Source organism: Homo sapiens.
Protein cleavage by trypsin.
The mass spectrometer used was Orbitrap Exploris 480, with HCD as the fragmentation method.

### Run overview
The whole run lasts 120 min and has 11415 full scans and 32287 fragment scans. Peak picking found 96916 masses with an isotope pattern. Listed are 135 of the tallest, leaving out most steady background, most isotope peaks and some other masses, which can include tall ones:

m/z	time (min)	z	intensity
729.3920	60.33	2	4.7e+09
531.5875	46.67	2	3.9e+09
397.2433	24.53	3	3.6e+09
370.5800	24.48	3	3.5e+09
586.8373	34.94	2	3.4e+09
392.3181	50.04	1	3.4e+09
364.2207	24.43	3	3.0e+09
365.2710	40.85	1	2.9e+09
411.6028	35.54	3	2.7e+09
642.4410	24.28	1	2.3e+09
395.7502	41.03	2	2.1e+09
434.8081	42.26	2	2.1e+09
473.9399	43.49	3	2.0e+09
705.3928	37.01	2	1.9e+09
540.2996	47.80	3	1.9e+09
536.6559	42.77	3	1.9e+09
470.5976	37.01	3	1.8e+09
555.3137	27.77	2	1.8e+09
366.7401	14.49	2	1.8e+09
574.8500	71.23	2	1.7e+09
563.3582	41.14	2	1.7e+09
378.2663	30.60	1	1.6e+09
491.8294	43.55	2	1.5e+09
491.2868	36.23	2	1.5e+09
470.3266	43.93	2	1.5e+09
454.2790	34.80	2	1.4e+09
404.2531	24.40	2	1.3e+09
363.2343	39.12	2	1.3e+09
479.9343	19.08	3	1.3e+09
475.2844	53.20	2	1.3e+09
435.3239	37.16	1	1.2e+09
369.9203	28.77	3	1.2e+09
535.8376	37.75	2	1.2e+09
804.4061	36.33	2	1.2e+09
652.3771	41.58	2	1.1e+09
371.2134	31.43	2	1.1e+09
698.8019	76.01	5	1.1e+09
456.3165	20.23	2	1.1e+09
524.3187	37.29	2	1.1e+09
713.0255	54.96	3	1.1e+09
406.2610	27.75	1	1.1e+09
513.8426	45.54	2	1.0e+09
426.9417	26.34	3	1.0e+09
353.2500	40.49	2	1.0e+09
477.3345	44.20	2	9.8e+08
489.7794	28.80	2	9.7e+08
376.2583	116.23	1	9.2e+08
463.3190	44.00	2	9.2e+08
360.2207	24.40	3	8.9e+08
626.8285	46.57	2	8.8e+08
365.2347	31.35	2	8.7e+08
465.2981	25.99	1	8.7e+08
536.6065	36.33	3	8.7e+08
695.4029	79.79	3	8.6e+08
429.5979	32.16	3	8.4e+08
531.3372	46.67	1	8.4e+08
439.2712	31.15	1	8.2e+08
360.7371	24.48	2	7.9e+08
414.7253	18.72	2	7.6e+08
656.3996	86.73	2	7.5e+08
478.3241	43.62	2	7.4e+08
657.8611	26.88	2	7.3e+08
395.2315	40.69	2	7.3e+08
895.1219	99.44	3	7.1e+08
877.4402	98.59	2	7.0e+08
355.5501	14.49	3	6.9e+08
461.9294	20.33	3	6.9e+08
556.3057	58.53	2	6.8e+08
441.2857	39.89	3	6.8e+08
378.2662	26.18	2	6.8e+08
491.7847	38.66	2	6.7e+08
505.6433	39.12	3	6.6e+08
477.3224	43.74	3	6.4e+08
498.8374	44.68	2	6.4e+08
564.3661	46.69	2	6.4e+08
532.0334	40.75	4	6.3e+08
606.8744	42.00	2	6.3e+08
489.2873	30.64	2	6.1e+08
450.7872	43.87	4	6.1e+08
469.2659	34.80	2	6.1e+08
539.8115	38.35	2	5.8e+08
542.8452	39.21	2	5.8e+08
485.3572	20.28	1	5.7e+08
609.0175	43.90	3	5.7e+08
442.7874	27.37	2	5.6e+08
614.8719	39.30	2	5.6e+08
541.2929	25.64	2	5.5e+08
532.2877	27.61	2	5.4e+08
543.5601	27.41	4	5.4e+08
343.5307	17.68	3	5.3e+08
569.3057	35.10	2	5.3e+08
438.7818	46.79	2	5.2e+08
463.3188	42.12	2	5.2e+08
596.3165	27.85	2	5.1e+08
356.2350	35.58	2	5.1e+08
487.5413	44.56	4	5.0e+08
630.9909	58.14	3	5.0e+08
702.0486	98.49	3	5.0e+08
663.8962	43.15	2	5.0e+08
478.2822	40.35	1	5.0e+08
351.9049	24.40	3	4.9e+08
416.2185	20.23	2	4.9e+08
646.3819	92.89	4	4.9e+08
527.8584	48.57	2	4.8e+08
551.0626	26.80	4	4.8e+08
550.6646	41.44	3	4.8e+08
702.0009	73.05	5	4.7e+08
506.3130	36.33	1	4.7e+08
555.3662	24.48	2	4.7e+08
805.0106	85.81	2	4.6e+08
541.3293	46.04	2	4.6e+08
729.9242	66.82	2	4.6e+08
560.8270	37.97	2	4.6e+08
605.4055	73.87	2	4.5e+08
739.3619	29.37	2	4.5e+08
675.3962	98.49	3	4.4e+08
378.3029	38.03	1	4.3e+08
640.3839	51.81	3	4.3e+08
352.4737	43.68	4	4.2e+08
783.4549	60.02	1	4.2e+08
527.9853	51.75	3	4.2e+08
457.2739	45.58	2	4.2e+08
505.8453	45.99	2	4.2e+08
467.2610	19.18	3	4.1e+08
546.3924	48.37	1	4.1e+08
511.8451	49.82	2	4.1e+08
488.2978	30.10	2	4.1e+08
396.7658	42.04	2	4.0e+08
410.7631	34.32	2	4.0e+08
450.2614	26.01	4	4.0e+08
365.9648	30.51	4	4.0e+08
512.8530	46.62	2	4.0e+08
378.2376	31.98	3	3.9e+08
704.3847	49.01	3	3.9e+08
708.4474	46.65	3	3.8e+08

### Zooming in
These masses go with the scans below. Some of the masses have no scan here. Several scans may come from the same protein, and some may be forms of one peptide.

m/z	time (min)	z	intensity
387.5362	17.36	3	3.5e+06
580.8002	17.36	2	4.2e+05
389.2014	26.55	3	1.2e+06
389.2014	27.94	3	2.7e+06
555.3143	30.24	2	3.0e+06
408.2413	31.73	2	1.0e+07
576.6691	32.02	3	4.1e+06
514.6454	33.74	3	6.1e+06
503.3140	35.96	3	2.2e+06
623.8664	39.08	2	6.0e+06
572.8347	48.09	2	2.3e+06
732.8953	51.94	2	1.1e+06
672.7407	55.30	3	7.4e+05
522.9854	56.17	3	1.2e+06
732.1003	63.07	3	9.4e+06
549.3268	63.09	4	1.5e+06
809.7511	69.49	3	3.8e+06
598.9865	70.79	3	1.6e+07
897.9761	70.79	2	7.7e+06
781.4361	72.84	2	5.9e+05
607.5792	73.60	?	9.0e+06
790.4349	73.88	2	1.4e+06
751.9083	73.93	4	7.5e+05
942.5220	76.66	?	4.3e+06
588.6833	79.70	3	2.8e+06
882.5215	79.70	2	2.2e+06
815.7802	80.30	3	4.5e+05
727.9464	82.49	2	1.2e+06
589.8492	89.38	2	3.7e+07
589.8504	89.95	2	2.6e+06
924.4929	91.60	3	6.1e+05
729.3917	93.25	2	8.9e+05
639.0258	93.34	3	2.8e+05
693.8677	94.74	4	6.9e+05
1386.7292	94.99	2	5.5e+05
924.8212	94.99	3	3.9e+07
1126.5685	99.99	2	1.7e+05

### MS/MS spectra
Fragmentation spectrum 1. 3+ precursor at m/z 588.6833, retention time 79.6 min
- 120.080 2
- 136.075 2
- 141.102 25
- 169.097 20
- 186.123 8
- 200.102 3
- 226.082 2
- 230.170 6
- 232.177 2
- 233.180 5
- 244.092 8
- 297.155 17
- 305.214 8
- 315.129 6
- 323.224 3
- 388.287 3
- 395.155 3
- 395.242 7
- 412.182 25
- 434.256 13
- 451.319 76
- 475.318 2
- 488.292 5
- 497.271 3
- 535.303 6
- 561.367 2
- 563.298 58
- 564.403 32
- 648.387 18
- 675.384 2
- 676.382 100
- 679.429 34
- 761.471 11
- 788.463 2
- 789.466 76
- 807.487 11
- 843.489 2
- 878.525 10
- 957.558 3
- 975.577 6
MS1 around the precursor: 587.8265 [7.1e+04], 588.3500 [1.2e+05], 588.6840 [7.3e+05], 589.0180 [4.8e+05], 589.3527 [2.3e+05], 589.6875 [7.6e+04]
Ion assignments: 451.319 y1 +K[TMTpro], 564.403 y2 +I, 679.429 y3 +D, 807.487 y4 +Q, 878.525 y5 +A, 975.577 y6 +P, 488.292 y6^2, 434.256 b1 +[TMTpro]-E, 563.298 b2 +E, 676.382 b3 +L, 789.466 b4 +L, 957.558 b6 +PA, 395.242 y4-H2O^2, 535.303 a2, 648.387 a3, 761.471 a4, 141.102 internal PA-CO, 169.097 internal PA, 200.102 internal AQ, 244.092 internal QD, 297.155 internal PAQ, 315.129 internal AQD, 412.182 internal PAQD, 305.214 intact tag
Match: [TMTpro]-EELLPAQDIK[TMTpro], high, 99%

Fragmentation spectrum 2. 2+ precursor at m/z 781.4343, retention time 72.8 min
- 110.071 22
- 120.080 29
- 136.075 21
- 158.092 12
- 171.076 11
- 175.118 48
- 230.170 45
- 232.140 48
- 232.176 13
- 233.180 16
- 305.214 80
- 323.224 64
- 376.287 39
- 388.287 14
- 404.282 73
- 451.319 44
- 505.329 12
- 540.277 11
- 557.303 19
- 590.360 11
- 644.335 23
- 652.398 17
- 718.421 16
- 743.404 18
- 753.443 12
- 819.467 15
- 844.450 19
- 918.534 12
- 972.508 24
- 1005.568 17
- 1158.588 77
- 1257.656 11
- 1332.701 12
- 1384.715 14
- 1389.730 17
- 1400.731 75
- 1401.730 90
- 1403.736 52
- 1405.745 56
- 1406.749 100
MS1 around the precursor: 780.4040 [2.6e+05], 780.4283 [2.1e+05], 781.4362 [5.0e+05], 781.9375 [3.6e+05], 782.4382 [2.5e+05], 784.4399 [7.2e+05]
Ion assignments: 175.118 y1 +R, 232.140 y2 +G, 557.303 y5 +PVE, 644.335 y6 +S, 743.404 y7 +V, 844.450 y8 +T, 972.508 y9 +Q, 1158.588 y10 +W, 404.282 b1 +[TMTpro]-V, 590.360 b2 +W, 718.421 b3 +Q, 819.467 b4 +T, 918.534 b5 +V, 1005.568 b6 +S, 158.092 y1-NH3, 540.277 y5-NH3, 376.287 a1, 305.214 intact tag
Match: [TMTpro]-VWQTVSPVEGR, high, 99%

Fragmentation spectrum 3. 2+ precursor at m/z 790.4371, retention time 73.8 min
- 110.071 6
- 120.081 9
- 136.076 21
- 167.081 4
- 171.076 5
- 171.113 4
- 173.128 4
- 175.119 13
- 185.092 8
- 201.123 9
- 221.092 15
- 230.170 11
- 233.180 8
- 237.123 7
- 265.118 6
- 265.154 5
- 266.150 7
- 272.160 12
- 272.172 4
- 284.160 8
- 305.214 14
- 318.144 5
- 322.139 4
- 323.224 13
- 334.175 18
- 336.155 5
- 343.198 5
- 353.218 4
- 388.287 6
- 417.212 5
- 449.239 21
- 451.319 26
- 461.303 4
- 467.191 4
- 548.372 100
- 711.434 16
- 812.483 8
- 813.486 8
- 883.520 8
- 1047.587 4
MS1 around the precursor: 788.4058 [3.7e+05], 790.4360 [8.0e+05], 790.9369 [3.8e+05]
Ion assignments: 451.319 y1 +K[TMTpro], 548.372 y2 +P, 711.434 y3 +Y, 812.483 y4 +T, 883.520 y5 +A, 221.092 b2 +YG, 334.175 b3 +L, 171.113 internal GL, 173.128 internal VT-CO, 201.123 internal VT, 237.123 internal TY-CO, 265.118 internal TY, 318.144 internal TYA-H2O, 336.155 internal TYA, 136.076 imm(Y), 305.214 intact tag, 813.486 y4+i
Match: YGLVTYATYPK[TMTpro], high, 99%

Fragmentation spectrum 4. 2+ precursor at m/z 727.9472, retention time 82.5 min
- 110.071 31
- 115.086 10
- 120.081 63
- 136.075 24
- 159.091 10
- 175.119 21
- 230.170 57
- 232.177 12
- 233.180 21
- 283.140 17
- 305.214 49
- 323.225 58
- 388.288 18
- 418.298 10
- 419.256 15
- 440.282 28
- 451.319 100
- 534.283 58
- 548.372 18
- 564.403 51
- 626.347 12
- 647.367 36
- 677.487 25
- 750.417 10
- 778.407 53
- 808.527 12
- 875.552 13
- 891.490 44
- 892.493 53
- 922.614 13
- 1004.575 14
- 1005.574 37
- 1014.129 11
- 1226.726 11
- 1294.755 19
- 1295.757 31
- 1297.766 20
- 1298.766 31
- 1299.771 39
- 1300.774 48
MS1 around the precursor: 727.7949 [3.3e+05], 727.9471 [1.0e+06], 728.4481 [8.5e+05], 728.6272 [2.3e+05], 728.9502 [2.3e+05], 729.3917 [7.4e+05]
Ion assignments: 451.319 y1 +K[TMTpro], 564.403 y2 +I, 677.487 y3 +L, 808.527 y4 +M, 419.256 b1 +[TMTpro]-N, 534.283 b2 +D, 647.367 b3 +I, 778.407 b4 +M, 891.490 b5 +L, 1004.575 b6 +I, 750.417 a4, 305.214 intact tag
Match: [TMTpro]-NDIMLIK[TMTpro], fairly high, 95%

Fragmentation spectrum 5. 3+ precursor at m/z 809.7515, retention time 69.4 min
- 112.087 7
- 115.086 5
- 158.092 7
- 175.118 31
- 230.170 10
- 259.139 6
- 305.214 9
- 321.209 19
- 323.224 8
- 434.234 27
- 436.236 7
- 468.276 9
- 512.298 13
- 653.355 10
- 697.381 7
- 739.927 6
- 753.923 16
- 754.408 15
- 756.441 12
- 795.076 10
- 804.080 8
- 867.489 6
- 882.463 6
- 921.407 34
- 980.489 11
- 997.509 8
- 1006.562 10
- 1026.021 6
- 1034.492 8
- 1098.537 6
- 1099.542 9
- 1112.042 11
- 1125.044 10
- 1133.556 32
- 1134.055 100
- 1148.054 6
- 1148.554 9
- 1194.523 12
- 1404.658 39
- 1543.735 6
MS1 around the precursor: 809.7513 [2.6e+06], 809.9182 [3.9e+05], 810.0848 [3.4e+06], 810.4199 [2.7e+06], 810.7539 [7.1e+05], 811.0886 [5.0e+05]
Ion assignments: 175.118 y1 +R, 434.234 y4 +GTT, 921.407 y8, 1034.492 y9 +L, 1194.523 y10 +C[Carbamidomethyl], 1404.658 y12 +PI, 980.489 y17^2, 468.276 b1 +[TMTpro]-Y, 653.355 b3 +GQ, 754.408 b4 +T, 867.489 b5 +I, 512.298 b6^2 +R, 697.381 b9^2 +PIC[Carbamidomethyl], 753.923 b10^2 +L, 882.463 b12^2 +PC[Carbamidomethyl], 997.509 b14^2 +TE, 1026.021 b15^2 +G, 158.092 y1-NH3, 259.139 y2-NH3, 1543.735 y13-NH3, 1006.562 b6-NH3, 804.080 prec-NH3^3, 112.087 imm(R-NH3), 305.214 intact tag
Match: [TMTpro]-YGQTIRPIC[Carbamidomethyl]LPC[Carbamidomethyl]TEGTTR, high, 99%

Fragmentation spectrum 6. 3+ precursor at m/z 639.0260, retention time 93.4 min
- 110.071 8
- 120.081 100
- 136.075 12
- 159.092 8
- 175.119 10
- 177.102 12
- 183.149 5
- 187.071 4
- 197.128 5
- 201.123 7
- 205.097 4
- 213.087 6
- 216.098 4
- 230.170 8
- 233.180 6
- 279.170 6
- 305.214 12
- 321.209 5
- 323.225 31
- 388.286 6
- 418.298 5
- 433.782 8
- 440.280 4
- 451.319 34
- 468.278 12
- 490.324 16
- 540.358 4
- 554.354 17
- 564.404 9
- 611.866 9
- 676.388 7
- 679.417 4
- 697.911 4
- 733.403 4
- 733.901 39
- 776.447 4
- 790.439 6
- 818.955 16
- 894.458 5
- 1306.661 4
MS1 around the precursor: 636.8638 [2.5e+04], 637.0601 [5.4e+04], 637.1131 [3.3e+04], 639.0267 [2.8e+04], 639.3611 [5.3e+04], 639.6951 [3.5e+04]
Ion assignments: 279.170 y2 +FL, 433.782 b2^2 +[TMTpro]-EK[TMTpro], 490.324 b3^2 +L, 554.354 b4^2 +Q, 611.866 b5^2 +D, 676.388 b6^2 +E, 733.901 b7^2 +D, 790.439 b8^2 +L, 818.955 b9^2 +G, 177.102 internal GF-CO, 205.097 internal GF, 120.081 imm(F), 305.214 intact tag
Match: [TMTpro]-EK[TMTpro]LQDEDLGFL, high, 99%

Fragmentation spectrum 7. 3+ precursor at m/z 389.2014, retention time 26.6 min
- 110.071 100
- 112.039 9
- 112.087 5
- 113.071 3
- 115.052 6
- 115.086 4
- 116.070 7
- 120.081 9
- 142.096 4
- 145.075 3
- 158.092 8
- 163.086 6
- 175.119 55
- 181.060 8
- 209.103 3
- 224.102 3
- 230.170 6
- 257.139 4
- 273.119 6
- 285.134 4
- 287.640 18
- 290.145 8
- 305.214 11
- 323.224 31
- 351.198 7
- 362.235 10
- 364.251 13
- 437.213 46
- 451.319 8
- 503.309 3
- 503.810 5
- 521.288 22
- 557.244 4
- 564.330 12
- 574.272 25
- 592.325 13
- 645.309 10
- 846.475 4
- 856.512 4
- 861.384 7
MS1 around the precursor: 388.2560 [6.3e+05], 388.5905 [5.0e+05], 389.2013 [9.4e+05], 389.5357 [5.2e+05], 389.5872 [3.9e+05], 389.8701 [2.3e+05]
Ion assignments: 175.119 y1 +R, 290.145 y2 +D, 437.213 y3 +F, 574.272 y4 +H, 287.640 y4^2, 645.309 y5 +A, 521.288 b2 +[TMTpro]-DT, 592.325 b3 +A, 158.092 y1-NH3, 273.119 y2-NH3, 557.244 y4-NH3, 564.330 a3, 209.103 internal AH, 257.139 internal HF-CO, 285.134 internal HF, 110.071 imm(H), 112.087 imm(R-NH3), 120.081 imm(F), 305.214 intact tag
Match: [TMTpro]-DTAHFDR, low, 45% or [TMTpro]-DTAHDFR, very low, 30%

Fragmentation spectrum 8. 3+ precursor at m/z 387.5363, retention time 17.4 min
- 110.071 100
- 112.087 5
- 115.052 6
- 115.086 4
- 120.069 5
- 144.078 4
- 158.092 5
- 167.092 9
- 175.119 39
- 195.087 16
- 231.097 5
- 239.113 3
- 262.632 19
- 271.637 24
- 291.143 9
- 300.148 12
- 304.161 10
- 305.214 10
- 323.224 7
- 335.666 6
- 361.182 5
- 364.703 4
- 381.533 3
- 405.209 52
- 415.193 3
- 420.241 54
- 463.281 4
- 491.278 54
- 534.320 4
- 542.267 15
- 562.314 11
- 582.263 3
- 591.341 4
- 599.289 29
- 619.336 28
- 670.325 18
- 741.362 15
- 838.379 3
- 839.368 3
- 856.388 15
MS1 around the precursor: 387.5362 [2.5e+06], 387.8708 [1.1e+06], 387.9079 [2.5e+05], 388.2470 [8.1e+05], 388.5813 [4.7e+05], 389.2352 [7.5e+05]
Ion assignments: 175.119 y1 +R, 304.161 y2 +E, 405.209 y3 +T, 542.267 y4 +H, 271.637 y4^2, 599.289 y5 +G, 300.148 y5^2, 670.325 y6 +A, 335.666 y6^2, 741.362 y7 +A, 420.241 b1 +[TMTpro]-N[Deamidated], 491.278 b2 +A, 562.314 b3 +A, 619.336 b4 +G, 158.092 y1-NH3, 262.632 y4-H2O^2, 582.263 y5-NH3, 291.143 y5-H2O^2, 463.281 a2, 534.320 a3, 591.341 a4, 381.533 prec-H2O^3, 167.092 internal GH-CO, 195.087 internal GH, 231.097 internal TE, 239.113 internal HT, 110.071 imm(H), 112.087 imm(R-NH3), 305.214 intact tag
Match: [TMTpro]-N[Deamidated]AAGHTER, high, 99%

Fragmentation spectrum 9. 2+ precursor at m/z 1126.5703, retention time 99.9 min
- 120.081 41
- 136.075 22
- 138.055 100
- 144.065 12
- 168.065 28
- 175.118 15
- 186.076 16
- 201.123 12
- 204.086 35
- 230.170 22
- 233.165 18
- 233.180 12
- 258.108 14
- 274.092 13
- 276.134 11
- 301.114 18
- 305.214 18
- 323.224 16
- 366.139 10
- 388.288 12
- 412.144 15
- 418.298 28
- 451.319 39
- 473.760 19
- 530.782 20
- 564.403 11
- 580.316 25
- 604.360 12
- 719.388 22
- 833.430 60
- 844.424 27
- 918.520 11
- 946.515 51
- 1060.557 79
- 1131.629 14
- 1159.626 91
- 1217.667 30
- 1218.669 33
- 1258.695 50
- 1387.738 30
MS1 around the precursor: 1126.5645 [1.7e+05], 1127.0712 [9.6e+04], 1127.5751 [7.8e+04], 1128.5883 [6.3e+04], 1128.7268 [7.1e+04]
Ion assignments: 418.298 b1 +[TMTpro]-L, 604.360 b3 +GE, 719.388 b4 +D, 833.430 b5 +N, 946.515 b6 +I, 1060.557 b7 +N, 1159.626 b8 +V, 1258.695 b9 +V, 1387.738 b10 +E, 918.520 a6, 1131.629 a8, 201.123 internal IS, 258.108 internal EQ, 276.134 internal QF, 301.114 internal EGN, 120.081 imm(F), 305.214 intact tag
Match: [TMTpro]-LGEDNINVVEGNEQFISA, high, 99%

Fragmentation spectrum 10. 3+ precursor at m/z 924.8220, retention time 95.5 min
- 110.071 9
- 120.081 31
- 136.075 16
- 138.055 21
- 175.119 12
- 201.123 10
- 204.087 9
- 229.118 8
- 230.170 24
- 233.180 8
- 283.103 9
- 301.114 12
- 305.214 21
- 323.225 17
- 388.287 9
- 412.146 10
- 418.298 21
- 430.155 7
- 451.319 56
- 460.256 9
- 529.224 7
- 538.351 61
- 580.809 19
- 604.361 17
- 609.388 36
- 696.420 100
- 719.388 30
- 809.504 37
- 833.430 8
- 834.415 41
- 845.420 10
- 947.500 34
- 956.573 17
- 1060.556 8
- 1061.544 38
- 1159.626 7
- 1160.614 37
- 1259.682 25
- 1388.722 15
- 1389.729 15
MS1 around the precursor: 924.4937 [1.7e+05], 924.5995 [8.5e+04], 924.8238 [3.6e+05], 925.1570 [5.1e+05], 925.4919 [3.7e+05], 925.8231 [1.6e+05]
Relative to scan 9, this peptide measures about 520.32 Da heavier. Recurring here: that scan's b1, b3 and b4.
Ion assignments: 451.319 y1 +K[TMTpro], 538.351 y2 +S, 609.388 y3 +A, 696.420 y4 +S, 809.504 y5 +I, 956.573 y6 +F, 418.298 b1 +[TMTpro]-L, 604.361 b3 +GE, 719.388 b4 +D, 834.415 b5 +N[Deamidated], 947.500 b6 +I, 1061.544 b7 +N, 1160.614 b8 +V, 1259.682 b9 +V, 1388.722 b10 +E, 201.123 internal IS, 229.118 internal N[Deamidated]I, 283.103 internal EGN-H2O, 301.114 internal EGN, 430.155 internal EGNE, 120.081 imm(F), 305.214 intact tag, 1389.729 b10+i
Match: [TMTpro]-LGEDN[Deamidated]INVVEGNEQFISASK[TMTpro], high, 98%

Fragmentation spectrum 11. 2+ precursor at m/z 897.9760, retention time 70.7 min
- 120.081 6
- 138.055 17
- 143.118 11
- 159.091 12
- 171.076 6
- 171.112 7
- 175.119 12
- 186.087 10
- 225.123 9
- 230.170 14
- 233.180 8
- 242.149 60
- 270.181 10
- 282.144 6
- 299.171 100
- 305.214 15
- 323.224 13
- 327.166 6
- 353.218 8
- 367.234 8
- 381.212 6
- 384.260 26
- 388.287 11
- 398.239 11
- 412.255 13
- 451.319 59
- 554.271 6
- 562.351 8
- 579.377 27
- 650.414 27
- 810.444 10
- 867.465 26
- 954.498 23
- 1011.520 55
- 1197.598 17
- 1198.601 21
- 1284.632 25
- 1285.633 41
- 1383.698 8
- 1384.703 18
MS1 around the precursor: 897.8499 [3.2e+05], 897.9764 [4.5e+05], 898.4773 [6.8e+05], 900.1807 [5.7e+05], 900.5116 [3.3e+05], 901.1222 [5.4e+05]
Ion assignments: 451.319 y1 +K[TMTpro], 579.377 y2 +Q, 650.414 y3 +A, 810.444 y4 +C[Carbamidomethyl], 867.465 y5 +G, 954.498 y6 +S, 1011.520 y7 +G, 1197.598 y8 +W, 1284.632 y9 +S, 1383.698 y10 +V, 242.149 b2 +LQ, 299.171 b3 +G, 412.255 b4 +I, 562.351 y2-NH3, 225.123 b2-NH3, 282.144 b3-NH3, 384.260 a4, 143.118 internal GI-CO, 171.112 internal GI, 186.087 internal QG, 270.181 internal GIV, 398.239 internal QGIV, 159.091 imm(W), 305.214 intact tag, 1198.601 y8+i
Match: LQGIVSWGSGC[Carbamidomethyl]AQK[TMTpro], high, 99%

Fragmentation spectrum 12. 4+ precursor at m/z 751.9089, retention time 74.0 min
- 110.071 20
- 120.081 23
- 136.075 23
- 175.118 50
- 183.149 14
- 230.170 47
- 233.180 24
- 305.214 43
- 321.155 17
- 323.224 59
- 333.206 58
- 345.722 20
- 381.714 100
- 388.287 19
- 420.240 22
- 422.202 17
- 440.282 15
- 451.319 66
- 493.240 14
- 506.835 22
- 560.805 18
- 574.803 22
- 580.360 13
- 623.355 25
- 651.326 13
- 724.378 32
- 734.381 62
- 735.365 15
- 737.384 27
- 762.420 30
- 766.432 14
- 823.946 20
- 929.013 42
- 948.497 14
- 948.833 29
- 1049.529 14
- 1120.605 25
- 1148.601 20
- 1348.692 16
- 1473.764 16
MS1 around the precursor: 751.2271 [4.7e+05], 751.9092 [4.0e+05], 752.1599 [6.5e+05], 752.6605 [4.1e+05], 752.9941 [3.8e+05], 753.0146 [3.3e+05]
Ion assignments: 451.319 y1 +K[TMTpro], 580.360 y2 +E, 506.835 y3^2 +K[TMTpro], 766.432 y7^2, 823.946 y8^2 +D, 929.013 y10^2 +PI, 762.420 b3 +[TMTpro]-WRN[Deamidated], 381.714 b3^2, 1049.529 b6 +GET, 1148.601 b7 +V, 574.803 b7^2, 1473.764 b10 +PID, 737.384 b10^2, 1120.605 a7, 120.081 imm(F), 305.214 intact tag
Match: [TMTpro]-WRN[Deamidated]GETVPIDEQFDK[TMTpro]EK[TMTpro], high, 99%

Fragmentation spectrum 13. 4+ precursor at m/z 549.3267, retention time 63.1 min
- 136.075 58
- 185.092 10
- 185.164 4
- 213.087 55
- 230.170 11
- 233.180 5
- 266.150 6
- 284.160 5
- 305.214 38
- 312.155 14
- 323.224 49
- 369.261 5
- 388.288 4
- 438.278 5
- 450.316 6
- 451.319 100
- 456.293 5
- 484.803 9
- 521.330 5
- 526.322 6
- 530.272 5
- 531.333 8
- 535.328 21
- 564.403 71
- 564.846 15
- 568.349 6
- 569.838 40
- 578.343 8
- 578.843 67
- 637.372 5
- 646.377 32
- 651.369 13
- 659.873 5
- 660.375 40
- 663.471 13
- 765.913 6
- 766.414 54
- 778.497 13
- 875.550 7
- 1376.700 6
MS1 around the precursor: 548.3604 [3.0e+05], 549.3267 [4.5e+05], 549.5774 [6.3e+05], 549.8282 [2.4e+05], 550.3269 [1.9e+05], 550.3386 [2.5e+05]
Ion assignments: 451.319 y1 +K[TMTpro], 564.403 y2 +L, 663.471 y3 +V, 778.497 y4 +D, 875.550 y5 +P, 438.278 y5^2, 369.261 b1^2 +[TMTpro]-K[TMTpro], 456.293 b3^2 +SS, 484.803 b4^2 +G, 535.328 b5^2 +T, 578.843 b6^2 +S, 660.375 b7^2 +Y, 766.414 b9^2 +PD, 526.322 b5-H2O^2, 569.838 b6-H2O^2, 651.369 b7-H2O^2, 185.092 internal PD-CO, 213.087 internal PD, 312.155 internal PDV, 136.075 imm(Y), 305.214 intact tag
Match: [TMTpro]-K[TMTpro]SSGTSYPDVLK[TMTpro], high, 99%

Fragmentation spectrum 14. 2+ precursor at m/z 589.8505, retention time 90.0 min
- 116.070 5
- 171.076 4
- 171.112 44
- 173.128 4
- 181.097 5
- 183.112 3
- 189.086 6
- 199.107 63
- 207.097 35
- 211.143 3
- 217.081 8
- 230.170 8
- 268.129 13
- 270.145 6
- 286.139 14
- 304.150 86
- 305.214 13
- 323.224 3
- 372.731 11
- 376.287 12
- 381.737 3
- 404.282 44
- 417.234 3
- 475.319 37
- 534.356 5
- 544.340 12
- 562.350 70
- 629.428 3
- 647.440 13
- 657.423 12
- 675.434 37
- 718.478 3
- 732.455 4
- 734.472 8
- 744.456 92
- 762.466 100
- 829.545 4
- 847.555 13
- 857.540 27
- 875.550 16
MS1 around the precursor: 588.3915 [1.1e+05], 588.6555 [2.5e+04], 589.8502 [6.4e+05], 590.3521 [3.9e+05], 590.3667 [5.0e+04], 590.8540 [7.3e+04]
Ion assignments: 207.097 y2 +TS, 304.150 y3 +P, 417.234 y4 +L, 404.282 b1 +[TMTpro]-V, 475.319 b2 +A, 562.350 b3 +S, 675.434 b4 +I, 762.466 b5 +S, 875.550 b6 +L, 189.086 y2-H2O, 286.139 y3-H2O, 544.340 b3-H2O, 657.423 b4-H2O, 744.456 b5-H2O, 857.540 b6-H2O, 376.287 a1, 534.356 a3, 647.440 a4, 734.472 a5, 847.555 a6, 171.112 internal PT-CO, 181.097 internal PT-H2O, 199.107 internal PT, 211.143 internal LP, 305.214 intact tag
Match: [TMTpro]-VASISLPTS, high, 99%

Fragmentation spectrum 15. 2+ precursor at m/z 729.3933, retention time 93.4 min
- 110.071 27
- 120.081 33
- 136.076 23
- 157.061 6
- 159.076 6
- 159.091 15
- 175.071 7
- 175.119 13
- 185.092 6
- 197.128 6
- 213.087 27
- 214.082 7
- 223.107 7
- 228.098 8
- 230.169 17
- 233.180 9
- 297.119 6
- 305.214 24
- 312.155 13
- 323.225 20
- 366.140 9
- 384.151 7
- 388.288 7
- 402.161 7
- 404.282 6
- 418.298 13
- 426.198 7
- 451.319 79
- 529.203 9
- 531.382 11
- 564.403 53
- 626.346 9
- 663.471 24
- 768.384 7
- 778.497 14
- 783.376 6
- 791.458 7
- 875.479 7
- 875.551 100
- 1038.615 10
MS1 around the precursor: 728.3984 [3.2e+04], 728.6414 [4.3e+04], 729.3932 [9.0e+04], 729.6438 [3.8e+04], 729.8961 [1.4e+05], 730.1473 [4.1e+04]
Relative to scan 13, the neutral mass is about 736.51 Da lighter. The peaks in common include that scan's y1, y2, y3, y4 and y5.
Ion assignments: 451.319 y1 +K[TMTpro], 564.403 y2 +L, 663.471 y3 +V, 778.497 y4 +D, 875.551 y5 +P, 1038.615 y6 +Y, 175.071 b2 +SS, 157.061 b2-H2O, 214.082 b3-H2O, 402.161 b5-H2O, 159.076 internal GT, 185.092 internal PD-CO, 213.087 internal PD, 312.155 internal PDV, 136.076 imm(Y), 305.214 intact tag
Match: SSGTSYPDVLK[TMTpro], high, 99%

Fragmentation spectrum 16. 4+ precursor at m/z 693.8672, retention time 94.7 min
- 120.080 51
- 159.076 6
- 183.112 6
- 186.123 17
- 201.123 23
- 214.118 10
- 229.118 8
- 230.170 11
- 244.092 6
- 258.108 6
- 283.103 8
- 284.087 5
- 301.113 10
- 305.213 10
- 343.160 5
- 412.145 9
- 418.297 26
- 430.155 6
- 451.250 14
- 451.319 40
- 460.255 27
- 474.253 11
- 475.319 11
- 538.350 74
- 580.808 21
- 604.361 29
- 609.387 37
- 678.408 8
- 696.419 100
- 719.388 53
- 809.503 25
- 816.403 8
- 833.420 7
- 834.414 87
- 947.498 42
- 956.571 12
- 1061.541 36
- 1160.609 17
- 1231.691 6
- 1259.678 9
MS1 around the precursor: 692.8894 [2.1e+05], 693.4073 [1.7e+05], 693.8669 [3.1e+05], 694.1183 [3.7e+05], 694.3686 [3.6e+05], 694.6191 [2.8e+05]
Same neutral mass as scan 10, at another charge. Recurring here: scan 10's b8, b9, y1, y2, y3, y4, y5 and y6.
Ion assignments: 451.319 y1 +K[TMTpro], 538.350 y2 +S, 609.387 y3 +A, 696.419 y4 +S, 809.503 y5 +I, 956.571 y6 +F, 418.297 b1 +[TMTpro]-L, 475.319 b2 +G, 604.361 b3 +E, 719.388 b4 +D, 834.414 b5 +N[Deamidated], 947.498 b6 +I, 1061.541 b7 +N, 1160.609 b8 +V, 1259.678 b9 +V, 678.408 y4-H2O, 816.403 b5-H2O, 159.076 internal SA, 183.112 internal IS-H2O, 186.123 internal NV-CO, 201.123 internal IS, 214.118 internal NV, 229.118 internal N[Deamidated]I, 244.092 internal NE, 258.108 internal EQ, 283.103 internal EGN-H2O, 301.113 internal EGN, 343.160 internal N[Deamidated]IN, 430.155 internal EGNE, 120.080 imm(F), 305.213 intact tag
Match: [TMTpro]-LGEDN[Deamidated]INVVEGNEQFISASK[TMTpro], high, 99%

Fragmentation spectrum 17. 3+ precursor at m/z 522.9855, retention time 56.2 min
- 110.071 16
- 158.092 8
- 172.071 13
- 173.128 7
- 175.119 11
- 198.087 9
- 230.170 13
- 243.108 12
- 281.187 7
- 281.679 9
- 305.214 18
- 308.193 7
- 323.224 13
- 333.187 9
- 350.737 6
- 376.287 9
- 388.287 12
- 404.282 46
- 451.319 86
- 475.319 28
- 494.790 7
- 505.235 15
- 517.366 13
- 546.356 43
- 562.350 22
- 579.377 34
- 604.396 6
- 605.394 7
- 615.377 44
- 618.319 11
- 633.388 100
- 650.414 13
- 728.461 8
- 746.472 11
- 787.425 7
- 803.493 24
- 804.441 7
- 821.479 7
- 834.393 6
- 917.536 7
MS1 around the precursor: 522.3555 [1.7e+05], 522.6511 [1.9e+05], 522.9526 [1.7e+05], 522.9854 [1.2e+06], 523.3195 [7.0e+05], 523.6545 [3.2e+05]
Ion assignments: 451.319 y1 +K[TMTpro], 579.377 y2 +Q, 650.414 y3 +A, 821.479 y5 +GN, 404.282 b1 +[TMTpro]-V, 475.319 b2 +A, 546.356 b3 +A, 633.388 b4 +S, 746.472 b5 +I, 803.493 b6 +G, 917.536 b7 +N, 562.350 y2-NH3, 281.679 y2-NH3^2, 615.377 b4-H2O, 728.461 b5-H2O, 376.287 a1, 605.394 a4, 172.071 internal GN, 243.108 internal GNA, 305.214 intact tag
Match: [TMTpro]-VAASIGNAQK[TMTpro], high, 99%

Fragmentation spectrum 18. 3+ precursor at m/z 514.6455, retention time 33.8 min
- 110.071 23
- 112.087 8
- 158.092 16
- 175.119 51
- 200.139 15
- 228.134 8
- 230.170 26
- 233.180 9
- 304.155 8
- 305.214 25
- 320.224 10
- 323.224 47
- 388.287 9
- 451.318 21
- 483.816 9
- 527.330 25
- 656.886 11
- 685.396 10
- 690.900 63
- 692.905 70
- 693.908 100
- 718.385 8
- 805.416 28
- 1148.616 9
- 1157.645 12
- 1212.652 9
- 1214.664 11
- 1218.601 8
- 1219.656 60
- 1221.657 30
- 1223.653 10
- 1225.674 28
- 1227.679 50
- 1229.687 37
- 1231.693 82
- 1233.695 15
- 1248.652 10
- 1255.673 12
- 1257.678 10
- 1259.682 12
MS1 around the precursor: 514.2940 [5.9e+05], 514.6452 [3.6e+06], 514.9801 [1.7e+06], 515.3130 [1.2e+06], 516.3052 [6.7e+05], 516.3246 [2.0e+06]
Ion assignments: 175.119 y1 +R, 718.385 y7, 805.416 y8 +S, 483.816 b4^2, 527.330 b5^2 +S, 158.092 y1-NH3, 112.087 imm(R-NH3), 305.214 intact tag
Match: [TMTpro]-K[TMTpro]SAASLNSR, fairly high, 90%

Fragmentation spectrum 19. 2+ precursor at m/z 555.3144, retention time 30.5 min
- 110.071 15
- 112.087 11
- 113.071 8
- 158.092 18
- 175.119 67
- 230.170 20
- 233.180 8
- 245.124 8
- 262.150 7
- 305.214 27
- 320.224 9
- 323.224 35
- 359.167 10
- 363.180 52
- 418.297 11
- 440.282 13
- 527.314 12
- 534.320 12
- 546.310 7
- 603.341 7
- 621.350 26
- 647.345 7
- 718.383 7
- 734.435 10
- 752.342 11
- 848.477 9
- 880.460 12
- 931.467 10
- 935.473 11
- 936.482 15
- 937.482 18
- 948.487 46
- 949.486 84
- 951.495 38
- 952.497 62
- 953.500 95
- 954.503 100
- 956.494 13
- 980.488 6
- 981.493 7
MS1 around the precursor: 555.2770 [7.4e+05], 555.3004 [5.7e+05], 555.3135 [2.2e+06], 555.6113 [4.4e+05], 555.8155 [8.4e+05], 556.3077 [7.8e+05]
Ion assignments: 175.119 y1 +R, 262.150 y2 +S, 647.345 y6, 718.383 y7 +A, 534.320 b3 +[TMTpro]-SAA, 621.350 b4 +S, 734.435 b5 +L, 848.477 b6 +N, 158.092 y1-NH3, 245.124 y2-NH3, 359.167 y3-NH3, 603.341 b4-H2O, 546.310 prec-H2O^2, 112.087 imm(R-NH3), 305.214 intact tag
Match: [TMTpro]-SAASLNSR, high, 99%

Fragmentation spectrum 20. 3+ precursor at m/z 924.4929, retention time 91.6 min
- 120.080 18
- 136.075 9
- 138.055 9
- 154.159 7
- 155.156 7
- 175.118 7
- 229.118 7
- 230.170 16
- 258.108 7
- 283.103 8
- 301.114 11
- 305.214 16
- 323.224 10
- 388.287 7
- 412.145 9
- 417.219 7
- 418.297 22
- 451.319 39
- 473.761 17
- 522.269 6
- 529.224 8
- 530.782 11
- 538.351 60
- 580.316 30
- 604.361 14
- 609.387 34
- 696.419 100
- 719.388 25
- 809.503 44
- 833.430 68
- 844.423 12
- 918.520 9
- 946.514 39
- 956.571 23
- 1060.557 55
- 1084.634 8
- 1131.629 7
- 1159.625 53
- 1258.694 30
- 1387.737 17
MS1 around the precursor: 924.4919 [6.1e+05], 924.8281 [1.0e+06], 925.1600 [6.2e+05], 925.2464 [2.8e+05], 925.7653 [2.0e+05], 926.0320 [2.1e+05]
Compared with scan 16, the neutral mass is about 0.98 Da lighter. Recurring here: scan 16's b3, b4, y1, y2, y3, y4, y5 and y6. Moved by the same mass: scan 16's b5 to 833.430, b6 to 946.514, b7 to 1060.557, b8 to 1159.625, b9 to 1258.694.
Ion assignments: 451.319 y1 +K[TMTpro], 538.351 y2 +S, 609.387 y3 +A, 696.419 y4 +S, 809.503 y5 +I, 956.571 y6 +F, 1084.634 y7 +Q, 418.297 b1 +[TMTpro]-L, 604.361 b3 +GE, 719.388 b4 +D, 833.430 b5 +N, 946.514 b6 +I, 1060.557 b7 +N, 1159.625 b8 +V, 1258.694 b9 +V, 1387.737 b10 +E, 918.520 a6, 1131.629 a8, 229.118 internal VE, 258.108 internal EQ, 283.103 internal EGN-H2O, 301.114 internal EGN, 120.080 imm(F), 305.214 intact tag
Match: [TMTpro]-LGEDNINVVEGNEQFISASK[TMTpro], high, 99%

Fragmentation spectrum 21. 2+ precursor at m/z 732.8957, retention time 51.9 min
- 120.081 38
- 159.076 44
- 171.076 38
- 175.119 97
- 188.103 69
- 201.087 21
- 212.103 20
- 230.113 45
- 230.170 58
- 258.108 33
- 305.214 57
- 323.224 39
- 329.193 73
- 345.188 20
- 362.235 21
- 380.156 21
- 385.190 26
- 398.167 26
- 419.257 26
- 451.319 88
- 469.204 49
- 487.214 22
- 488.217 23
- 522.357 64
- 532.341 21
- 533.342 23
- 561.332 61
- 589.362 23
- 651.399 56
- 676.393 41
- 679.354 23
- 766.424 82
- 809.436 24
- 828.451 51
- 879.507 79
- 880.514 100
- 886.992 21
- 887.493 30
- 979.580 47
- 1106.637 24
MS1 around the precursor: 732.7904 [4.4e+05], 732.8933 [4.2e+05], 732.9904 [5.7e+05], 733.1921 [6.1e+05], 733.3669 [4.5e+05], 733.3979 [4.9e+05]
Ion assignments: 451.319 y1 +K[TMTpro], 522.357 y2 +A, 651.399 y3 +E, 766.424 y4 +D, 879.507 y5 +L, 1106.637 y8 +GAV, 159.076 b2 +TG, 230.113 b3 +A, 487.214 b6 +EGA, 212.103 b3-H2O, 398.167 b5-H2O, 469.204 b6-H2O, 258.108 internal GAE, 305.214 intact tag
Match: TGAEGAVLDEAK[TMTpro], high, 99%

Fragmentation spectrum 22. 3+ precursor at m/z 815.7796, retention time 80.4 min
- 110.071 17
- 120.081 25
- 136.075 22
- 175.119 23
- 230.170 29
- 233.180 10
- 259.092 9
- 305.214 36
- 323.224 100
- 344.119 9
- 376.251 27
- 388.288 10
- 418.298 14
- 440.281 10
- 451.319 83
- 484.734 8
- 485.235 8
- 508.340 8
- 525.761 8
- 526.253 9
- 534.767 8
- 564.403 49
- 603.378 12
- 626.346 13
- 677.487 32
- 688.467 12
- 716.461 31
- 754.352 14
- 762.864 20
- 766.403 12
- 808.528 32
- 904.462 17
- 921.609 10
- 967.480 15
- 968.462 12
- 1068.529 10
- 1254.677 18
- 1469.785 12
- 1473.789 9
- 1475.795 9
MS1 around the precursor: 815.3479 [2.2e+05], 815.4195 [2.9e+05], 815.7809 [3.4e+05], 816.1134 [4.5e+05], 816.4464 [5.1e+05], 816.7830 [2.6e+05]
Against scan 4, this peptide measures about 990.44 Da heavier. Recurring here: that scan's y1, y2, y3 and y4.
Ion assignments: 451.319 y1 +K[TMTpro], 564.403 y2 +I, 677.487 y3 +L, 808.528 y4 +M, 921.609 y5 +I, 766.403 b4, 967.480 b6 +SN, 1068.529 b7 +T, 344.119 internal NND, 136.075 imm(Y), 305.214 intact tag
Match: [TMTpro]-PSYNSNTLNNDIMLIK[TMTpro], high, 99%

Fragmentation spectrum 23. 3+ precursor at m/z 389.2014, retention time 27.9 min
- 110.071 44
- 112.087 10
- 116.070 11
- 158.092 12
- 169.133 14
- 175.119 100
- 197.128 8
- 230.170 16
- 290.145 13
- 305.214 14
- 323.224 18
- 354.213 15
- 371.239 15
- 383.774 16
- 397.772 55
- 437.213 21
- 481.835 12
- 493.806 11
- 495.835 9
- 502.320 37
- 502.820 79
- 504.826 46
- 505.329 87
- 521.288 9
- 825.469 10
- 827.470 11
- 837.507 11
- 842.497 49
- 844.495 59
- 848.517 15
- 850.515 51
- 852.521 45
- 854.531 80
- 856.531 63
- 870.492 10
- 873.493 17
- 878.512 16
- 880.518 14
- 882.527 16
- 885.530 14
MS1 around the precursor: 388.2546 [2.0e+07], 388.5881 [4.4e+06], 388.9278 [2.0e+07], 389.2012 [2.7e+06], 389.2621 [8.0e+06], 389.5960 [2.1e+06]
Ion assignments: 175.119 y1 +R, 437.213 y3 +DF, 521.288 b2 +[TMTpro]-DT, 158.092 y1-NH3, 110.071 imm(H), 112.087 imm(R-NH3), 305.214 intact tag
Match: [TMTpro]-DTAHDFR, medium, 80%

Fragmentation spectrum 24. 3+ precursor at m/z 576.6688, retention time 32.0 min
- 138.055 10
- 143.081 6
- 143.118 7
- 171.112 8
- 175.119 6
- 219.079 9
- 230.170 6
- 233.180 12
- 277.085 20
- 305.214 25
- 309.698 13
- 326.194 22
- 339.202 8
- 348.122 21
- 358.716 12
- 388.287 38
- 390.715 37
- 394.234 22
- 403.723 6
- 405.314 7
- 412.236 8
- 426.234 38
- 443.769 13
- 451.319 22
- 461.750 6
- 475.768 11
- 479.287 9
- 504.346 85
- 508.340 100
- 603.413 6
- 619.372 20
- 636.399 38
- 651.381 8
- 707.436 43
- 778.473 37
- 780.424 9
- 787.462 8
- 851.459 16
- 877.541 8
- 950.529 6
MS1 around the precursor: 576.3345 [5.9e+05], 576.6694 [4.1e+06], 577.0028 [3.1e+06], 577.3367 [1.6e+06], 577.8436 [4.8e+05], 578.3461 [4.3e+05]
Ion assignments: 451.319 y1 +K[TMTpro], 508.340 y2 +G, 636.399 y3 +Q, 707.436 y4 +A, 778.473 y5 +A, 877.541 y6 +V, 504.346 b2 +K[TMTpro]A, 651.381 b3 +M[Oxidation], 326.194 b3^2, 780.424 b4 +E, 390.715 b4^2, 851.459 b5 +A, 426.234 b5^2, 950.529 b6 +V, 475.768 b6^2, 619.372 y3-NH3, 787.462 b5-CH4SO, 405.314 a1, 143.081 internal AA, 143.118 internal AV-CO, 171.112 internal AV, 219.079 internal AM[Oxidation], 277.085 internal M[Oxidation]E, 348.122 internal AM[Oxidation]E, 305.214 intact tag
Match: K[TMTpro]AM[Oxidation]EAVAAQGK[TMTpro], low, 55% or [TMTpro]-KAM[Oxidation]EAVAAQGK[TMTpro], low, 45%

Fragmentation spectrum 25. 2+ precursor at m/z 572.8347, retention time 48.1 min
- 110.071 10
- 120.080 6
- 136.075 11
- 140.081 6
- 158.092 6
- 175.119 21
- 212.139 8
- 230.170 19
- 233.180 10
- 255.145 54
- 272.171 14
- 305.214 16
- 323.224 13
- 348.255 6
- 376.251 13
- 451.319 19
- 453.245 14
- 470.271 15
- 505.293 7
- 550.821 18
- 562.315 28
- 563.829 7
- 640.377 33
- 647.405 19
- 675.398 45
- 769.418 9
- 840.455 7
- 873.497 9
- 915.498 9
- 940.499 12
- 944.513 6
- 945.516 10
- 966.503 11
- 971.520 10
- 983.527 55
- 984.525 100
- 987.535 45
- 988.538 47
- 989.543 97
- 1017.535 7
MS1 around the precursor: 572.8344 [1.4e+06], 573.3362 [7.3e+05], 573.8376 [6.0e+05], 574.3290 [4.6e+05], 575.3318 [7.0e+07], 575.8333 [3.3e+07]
Ion assignments: 175.119 y1 +R, 272.171 y2 +P, 470.271 y4 +PT, 640.377 y6 +GI, 769.418 y7 +E, 376.251 b1 +[TMTpro]-A, 505.293 b2 +E, 562.315 b3 +G, 675.398 b4 +I, 873.497 b6 +PT, 158.092 y1-NH3, 255.145 y2-NH3, 453.245 y4-NH3, 348.255 a1, 647.405 a4, 563.829 prec-H2O^2, 305.214 intact tag
Match: [TMTpro]-AEGIPTPR, high, 99%

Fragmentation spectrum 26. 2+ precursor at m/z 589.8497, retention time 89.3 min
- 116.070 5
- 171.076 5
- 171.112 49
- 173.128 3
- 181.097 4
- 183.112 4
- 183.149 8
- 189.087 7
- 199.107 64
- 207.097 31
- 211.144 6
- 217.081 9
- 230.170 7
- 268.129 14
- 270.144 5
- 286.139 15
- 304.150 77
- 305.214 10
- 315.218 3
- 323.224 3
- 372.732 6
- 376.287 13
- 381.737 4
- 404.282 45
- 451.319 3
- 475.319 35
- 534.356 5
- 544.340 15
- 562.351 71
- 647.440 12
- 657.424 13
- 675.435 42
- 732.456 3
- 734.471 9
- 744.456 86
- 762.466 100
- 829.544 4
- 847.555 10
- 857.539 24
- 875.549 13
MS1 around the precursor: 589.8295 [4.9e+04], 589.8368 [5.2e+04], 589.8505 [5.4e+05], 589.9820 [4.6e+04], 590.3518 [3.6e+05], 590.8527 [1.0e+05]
Same precursor as scan 14. Shared peaks include scan 14's b1, b2, b3, b4, b5, b6, y2 and y3.
Ion assignments: 207.097 y2 +TS, 304.150 y3 +P, 404.282 b1 +[TMTpro]-V, 475.319 b2 +A, 562.351 b3 +S, 675.435 b4 +I, 762.466 b5 +S, 875.549 b6 +L, 189.087 y2-H2O, 286.139 y3-H2O, 544.340 b3-H2O, 657.424 b4-H2O, 744.456 b5-H2O, 857.539 b6-H2O, 376.287 a1, 534.356 a3, 647.440 a4, 734.471 a5, 847.555 a6, 171.112 internal PT-CO, 181.097 internal PT-H2O, 183.149 internal LP-CO, 199.107 internal PT, 211.144 internal LP, 305.214 intact tag
Match: [TMTpro]-VASISLPTS, high, 99%

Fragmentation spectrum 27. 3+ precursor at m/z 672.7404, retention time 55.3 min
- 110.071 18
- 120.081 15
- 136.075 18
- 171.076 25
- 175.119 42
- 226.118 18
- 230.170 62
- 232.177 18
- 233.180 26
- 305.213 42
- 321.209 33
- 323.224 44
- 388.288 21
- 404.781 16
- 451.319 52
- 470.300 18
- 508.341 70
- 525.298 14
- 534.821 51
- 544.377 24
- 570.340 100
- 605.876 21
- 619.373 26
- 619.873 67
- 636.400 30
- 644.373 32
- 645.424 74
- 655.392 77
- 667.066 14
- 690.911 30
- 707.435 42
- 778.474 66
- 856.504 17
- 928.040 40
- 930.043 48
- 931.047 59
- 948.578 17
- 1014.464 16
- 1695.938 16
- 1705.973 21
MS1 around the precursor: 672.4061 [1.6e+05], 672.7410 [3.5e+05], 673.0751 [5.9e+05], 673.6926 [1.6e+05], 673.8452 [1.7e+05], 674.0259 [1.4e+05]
Ion assignments: 451.319 y1 +K[TMTpro], 508.341 y2 +G, 636.400 y3 +Q, 707.435 y4 +A, 778.474 y5 +A, 948.578 y7 +AV, 404.781 b2^2 +[TMTpro]-K[TMTpro]A, 470.300 b3^2 +M, 534.821 b4^2 +E, 570.340 b5^2 +A, 619.873 b6^2 +V, 655.392 b7^2 +A, 690.911 b8^2 +A, 619.373 y3-NH3, 667.066 prec-NH3^3, 305.213 intact tag
Match: [TMTpro]-K[TMTpro]AMEAVAAQGK[TMTpro], high, 99%

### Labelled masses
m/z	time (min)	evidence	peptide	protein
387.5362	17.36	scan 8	[TMTpro]-N[Deamidated]AAGHTER	MXRA5
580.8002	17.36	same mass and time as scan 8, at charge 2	[TMTpro]-N[Deamidated]AAGHTER	MXRA5
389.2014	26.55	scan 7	[TMTpro]-DTAHFDR (only a guess)	-
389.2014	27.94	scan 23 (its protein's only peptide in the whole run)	[TMTpro]-DTAHDFR (uncertain)	TRIM35, if the peptide is right (rests on one peptide)
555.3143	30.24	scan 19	[TMTpro]-SAASLNSR	PRSS1 of Bos taurus, a contaminant
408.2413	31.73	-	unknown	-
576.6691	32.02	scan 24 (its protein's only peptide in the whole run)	K[TMTpro]AM[Oxidation]EAVAAQGK[TMTpro] (site uncertain)	PGAM1 (or a close relative) (rests on one peptide)
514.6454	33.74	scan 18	[TMTpro]-K[TMTpro]SAASLNSR	PRSS1 of Bos taurus, a contaminant
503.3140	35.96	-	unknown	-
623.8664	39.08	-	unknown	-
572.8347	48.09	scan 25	[TMTpro]-AEGIPTPR	MXRA5
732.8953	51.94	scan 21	TGAEGAVLDEAK[TMTpro]	KIF5B (or a close relative)
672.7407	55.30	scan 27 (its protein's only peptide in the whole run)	[TMTpro]-K[TMTpro]AMEAVAAQGK[TMTpro]	PGAM1 (or a close relative) (rests on one peptide)
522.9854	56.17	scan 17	[TMTpro]-VAASIGNAQK[TMTpro]	PDLIM1
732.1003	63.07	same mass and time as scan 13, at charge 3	[TMTpro]-K[TMTpro]SSGTSYPDVLK[TMTpro]	PRSS1 of Bos taurus, a contaminant
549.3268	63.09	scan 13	[TMTpro]-K[TMTpro]SSGTSYPDVLK[TMTpro]	PRSS1 of Bos taurus, a contaminant
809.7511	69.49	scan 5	[TMTpro]-YGQTIRPIC[Carbamidomethyl]LPC[Carbamidomethyl]TEGTTR	CFB
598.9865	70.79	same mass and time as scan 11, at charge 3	LQGIVSWGSGC[Carbamidomethyl]AQK[TMTpro]	PRSS1 of Bos taurus, a contaminant
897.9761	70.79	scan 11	LQGIVSWGSGC[Carbamidomethyl]AQK[TMTpro]	PRSS1 of Bos taurus, a contaminant
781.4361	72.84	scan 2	[TMTpro]-VWQTVSPVEGR	MXRA5
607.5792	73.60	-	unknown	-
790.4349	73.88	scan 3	YGLVTYATYPK[TMTpro]	CFB
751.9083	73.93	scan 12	[TMTpro]-WRN[Deamidated]GETVPIDEQFDK[TMTpro]EK[TMTpro]	KIF5B
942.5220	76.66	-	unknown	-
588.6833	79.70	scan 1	[TMTpro]-EELLPAQDIK[TMTpro]	CFB
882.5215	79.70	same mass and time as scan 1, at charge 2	[TMTpro]-EELLPAQDIK[TMTpro]	CFB
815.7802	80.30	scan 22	[TMTpro]-PSYNSNTLNNDIMLIK[TMTpro]	PRSS1 of Bos taurus, a contaminant
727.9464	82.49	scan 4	[TMTpro]-NDIMLIK[TMTpro]	PRSS1 of Bos taurus (or a close relative), a contaminant
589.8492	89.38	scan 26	[TMTpro]-VASISLPTS	PRSS1 of Bos taurus, a contaminant
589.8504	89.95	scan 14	[TMTpro]-VASISLPTS	PRSS1 of Bos taurus, a contaminant
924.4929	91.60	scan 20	[TMTpro]-LGEDNINVVEGNEQFISASK[TMTpro]	PRSS1 of Bos taurus, a contaminant
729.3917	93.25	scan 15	SSGTSYPDVLK[TMTpro]	PRSS1 of Bos taurus, a contaminant
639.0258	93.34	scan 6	[TMTpro]-EK[TMTpro]LQDEDLGFL	CFB
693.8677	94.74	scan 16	[TMTpro]-LGEDN[Deamidated]INVVEGNEQFISASK[TMTpro]	PRSS1 of Bos taurus, a contaminant
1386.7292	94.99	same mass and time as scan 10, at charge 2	[TMTpro]-LGEDN[Deamidated]INVVEGNEQFISASK[TMTpro]	PRSS1 of Bos taurus, a contaminant
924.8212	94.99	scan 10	[TMTpro]-LGEDN[Deamidated]INVVEGNEQFISASK[TMTpro]	PRSS1 of Bos taurus, a contaminant
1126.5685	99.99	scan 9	[TMTpro]-LGEDNINVVEGNEQFISA	PRSS1 of Bos taurus, a contaminant

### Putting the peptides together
- Scans 1, 3, 5 and 6: 4 peptides of Complement factor B (CFB, P00751). These scans cover residues 309-319, 588-605, 620-629 and 754-764 of its 764 residues.
- Scans 2, 8 and 25: 3 peptides of Matrix-remodeling-associated protein 5 (MXRA5, Q9NR99). These scans cover residues 1991-2001, 2468-2475 and 2620-2627 of its 2828 residues.
- Scans 4, 9, 10, 11, 13, 14, 15, 16, 18, 19, 20, 22 and 26: 10 peptides of Serine protease 1 (PRSS1, P00760, Bos taurus), a common contaminant. These scans cover residues 73-92, 97-112, 114-131, 148-159 and 210-223 of its 246 residues. 1 of the peptides could also come from a close relative.
- Scans 12 and 21: 2 peptides of Kinesin-1 heavy chain (KIF5B, P33176). These scans cover residues 241-252 and 368-384 of its 963 residues. 1 of the peptides could also come from a close relative.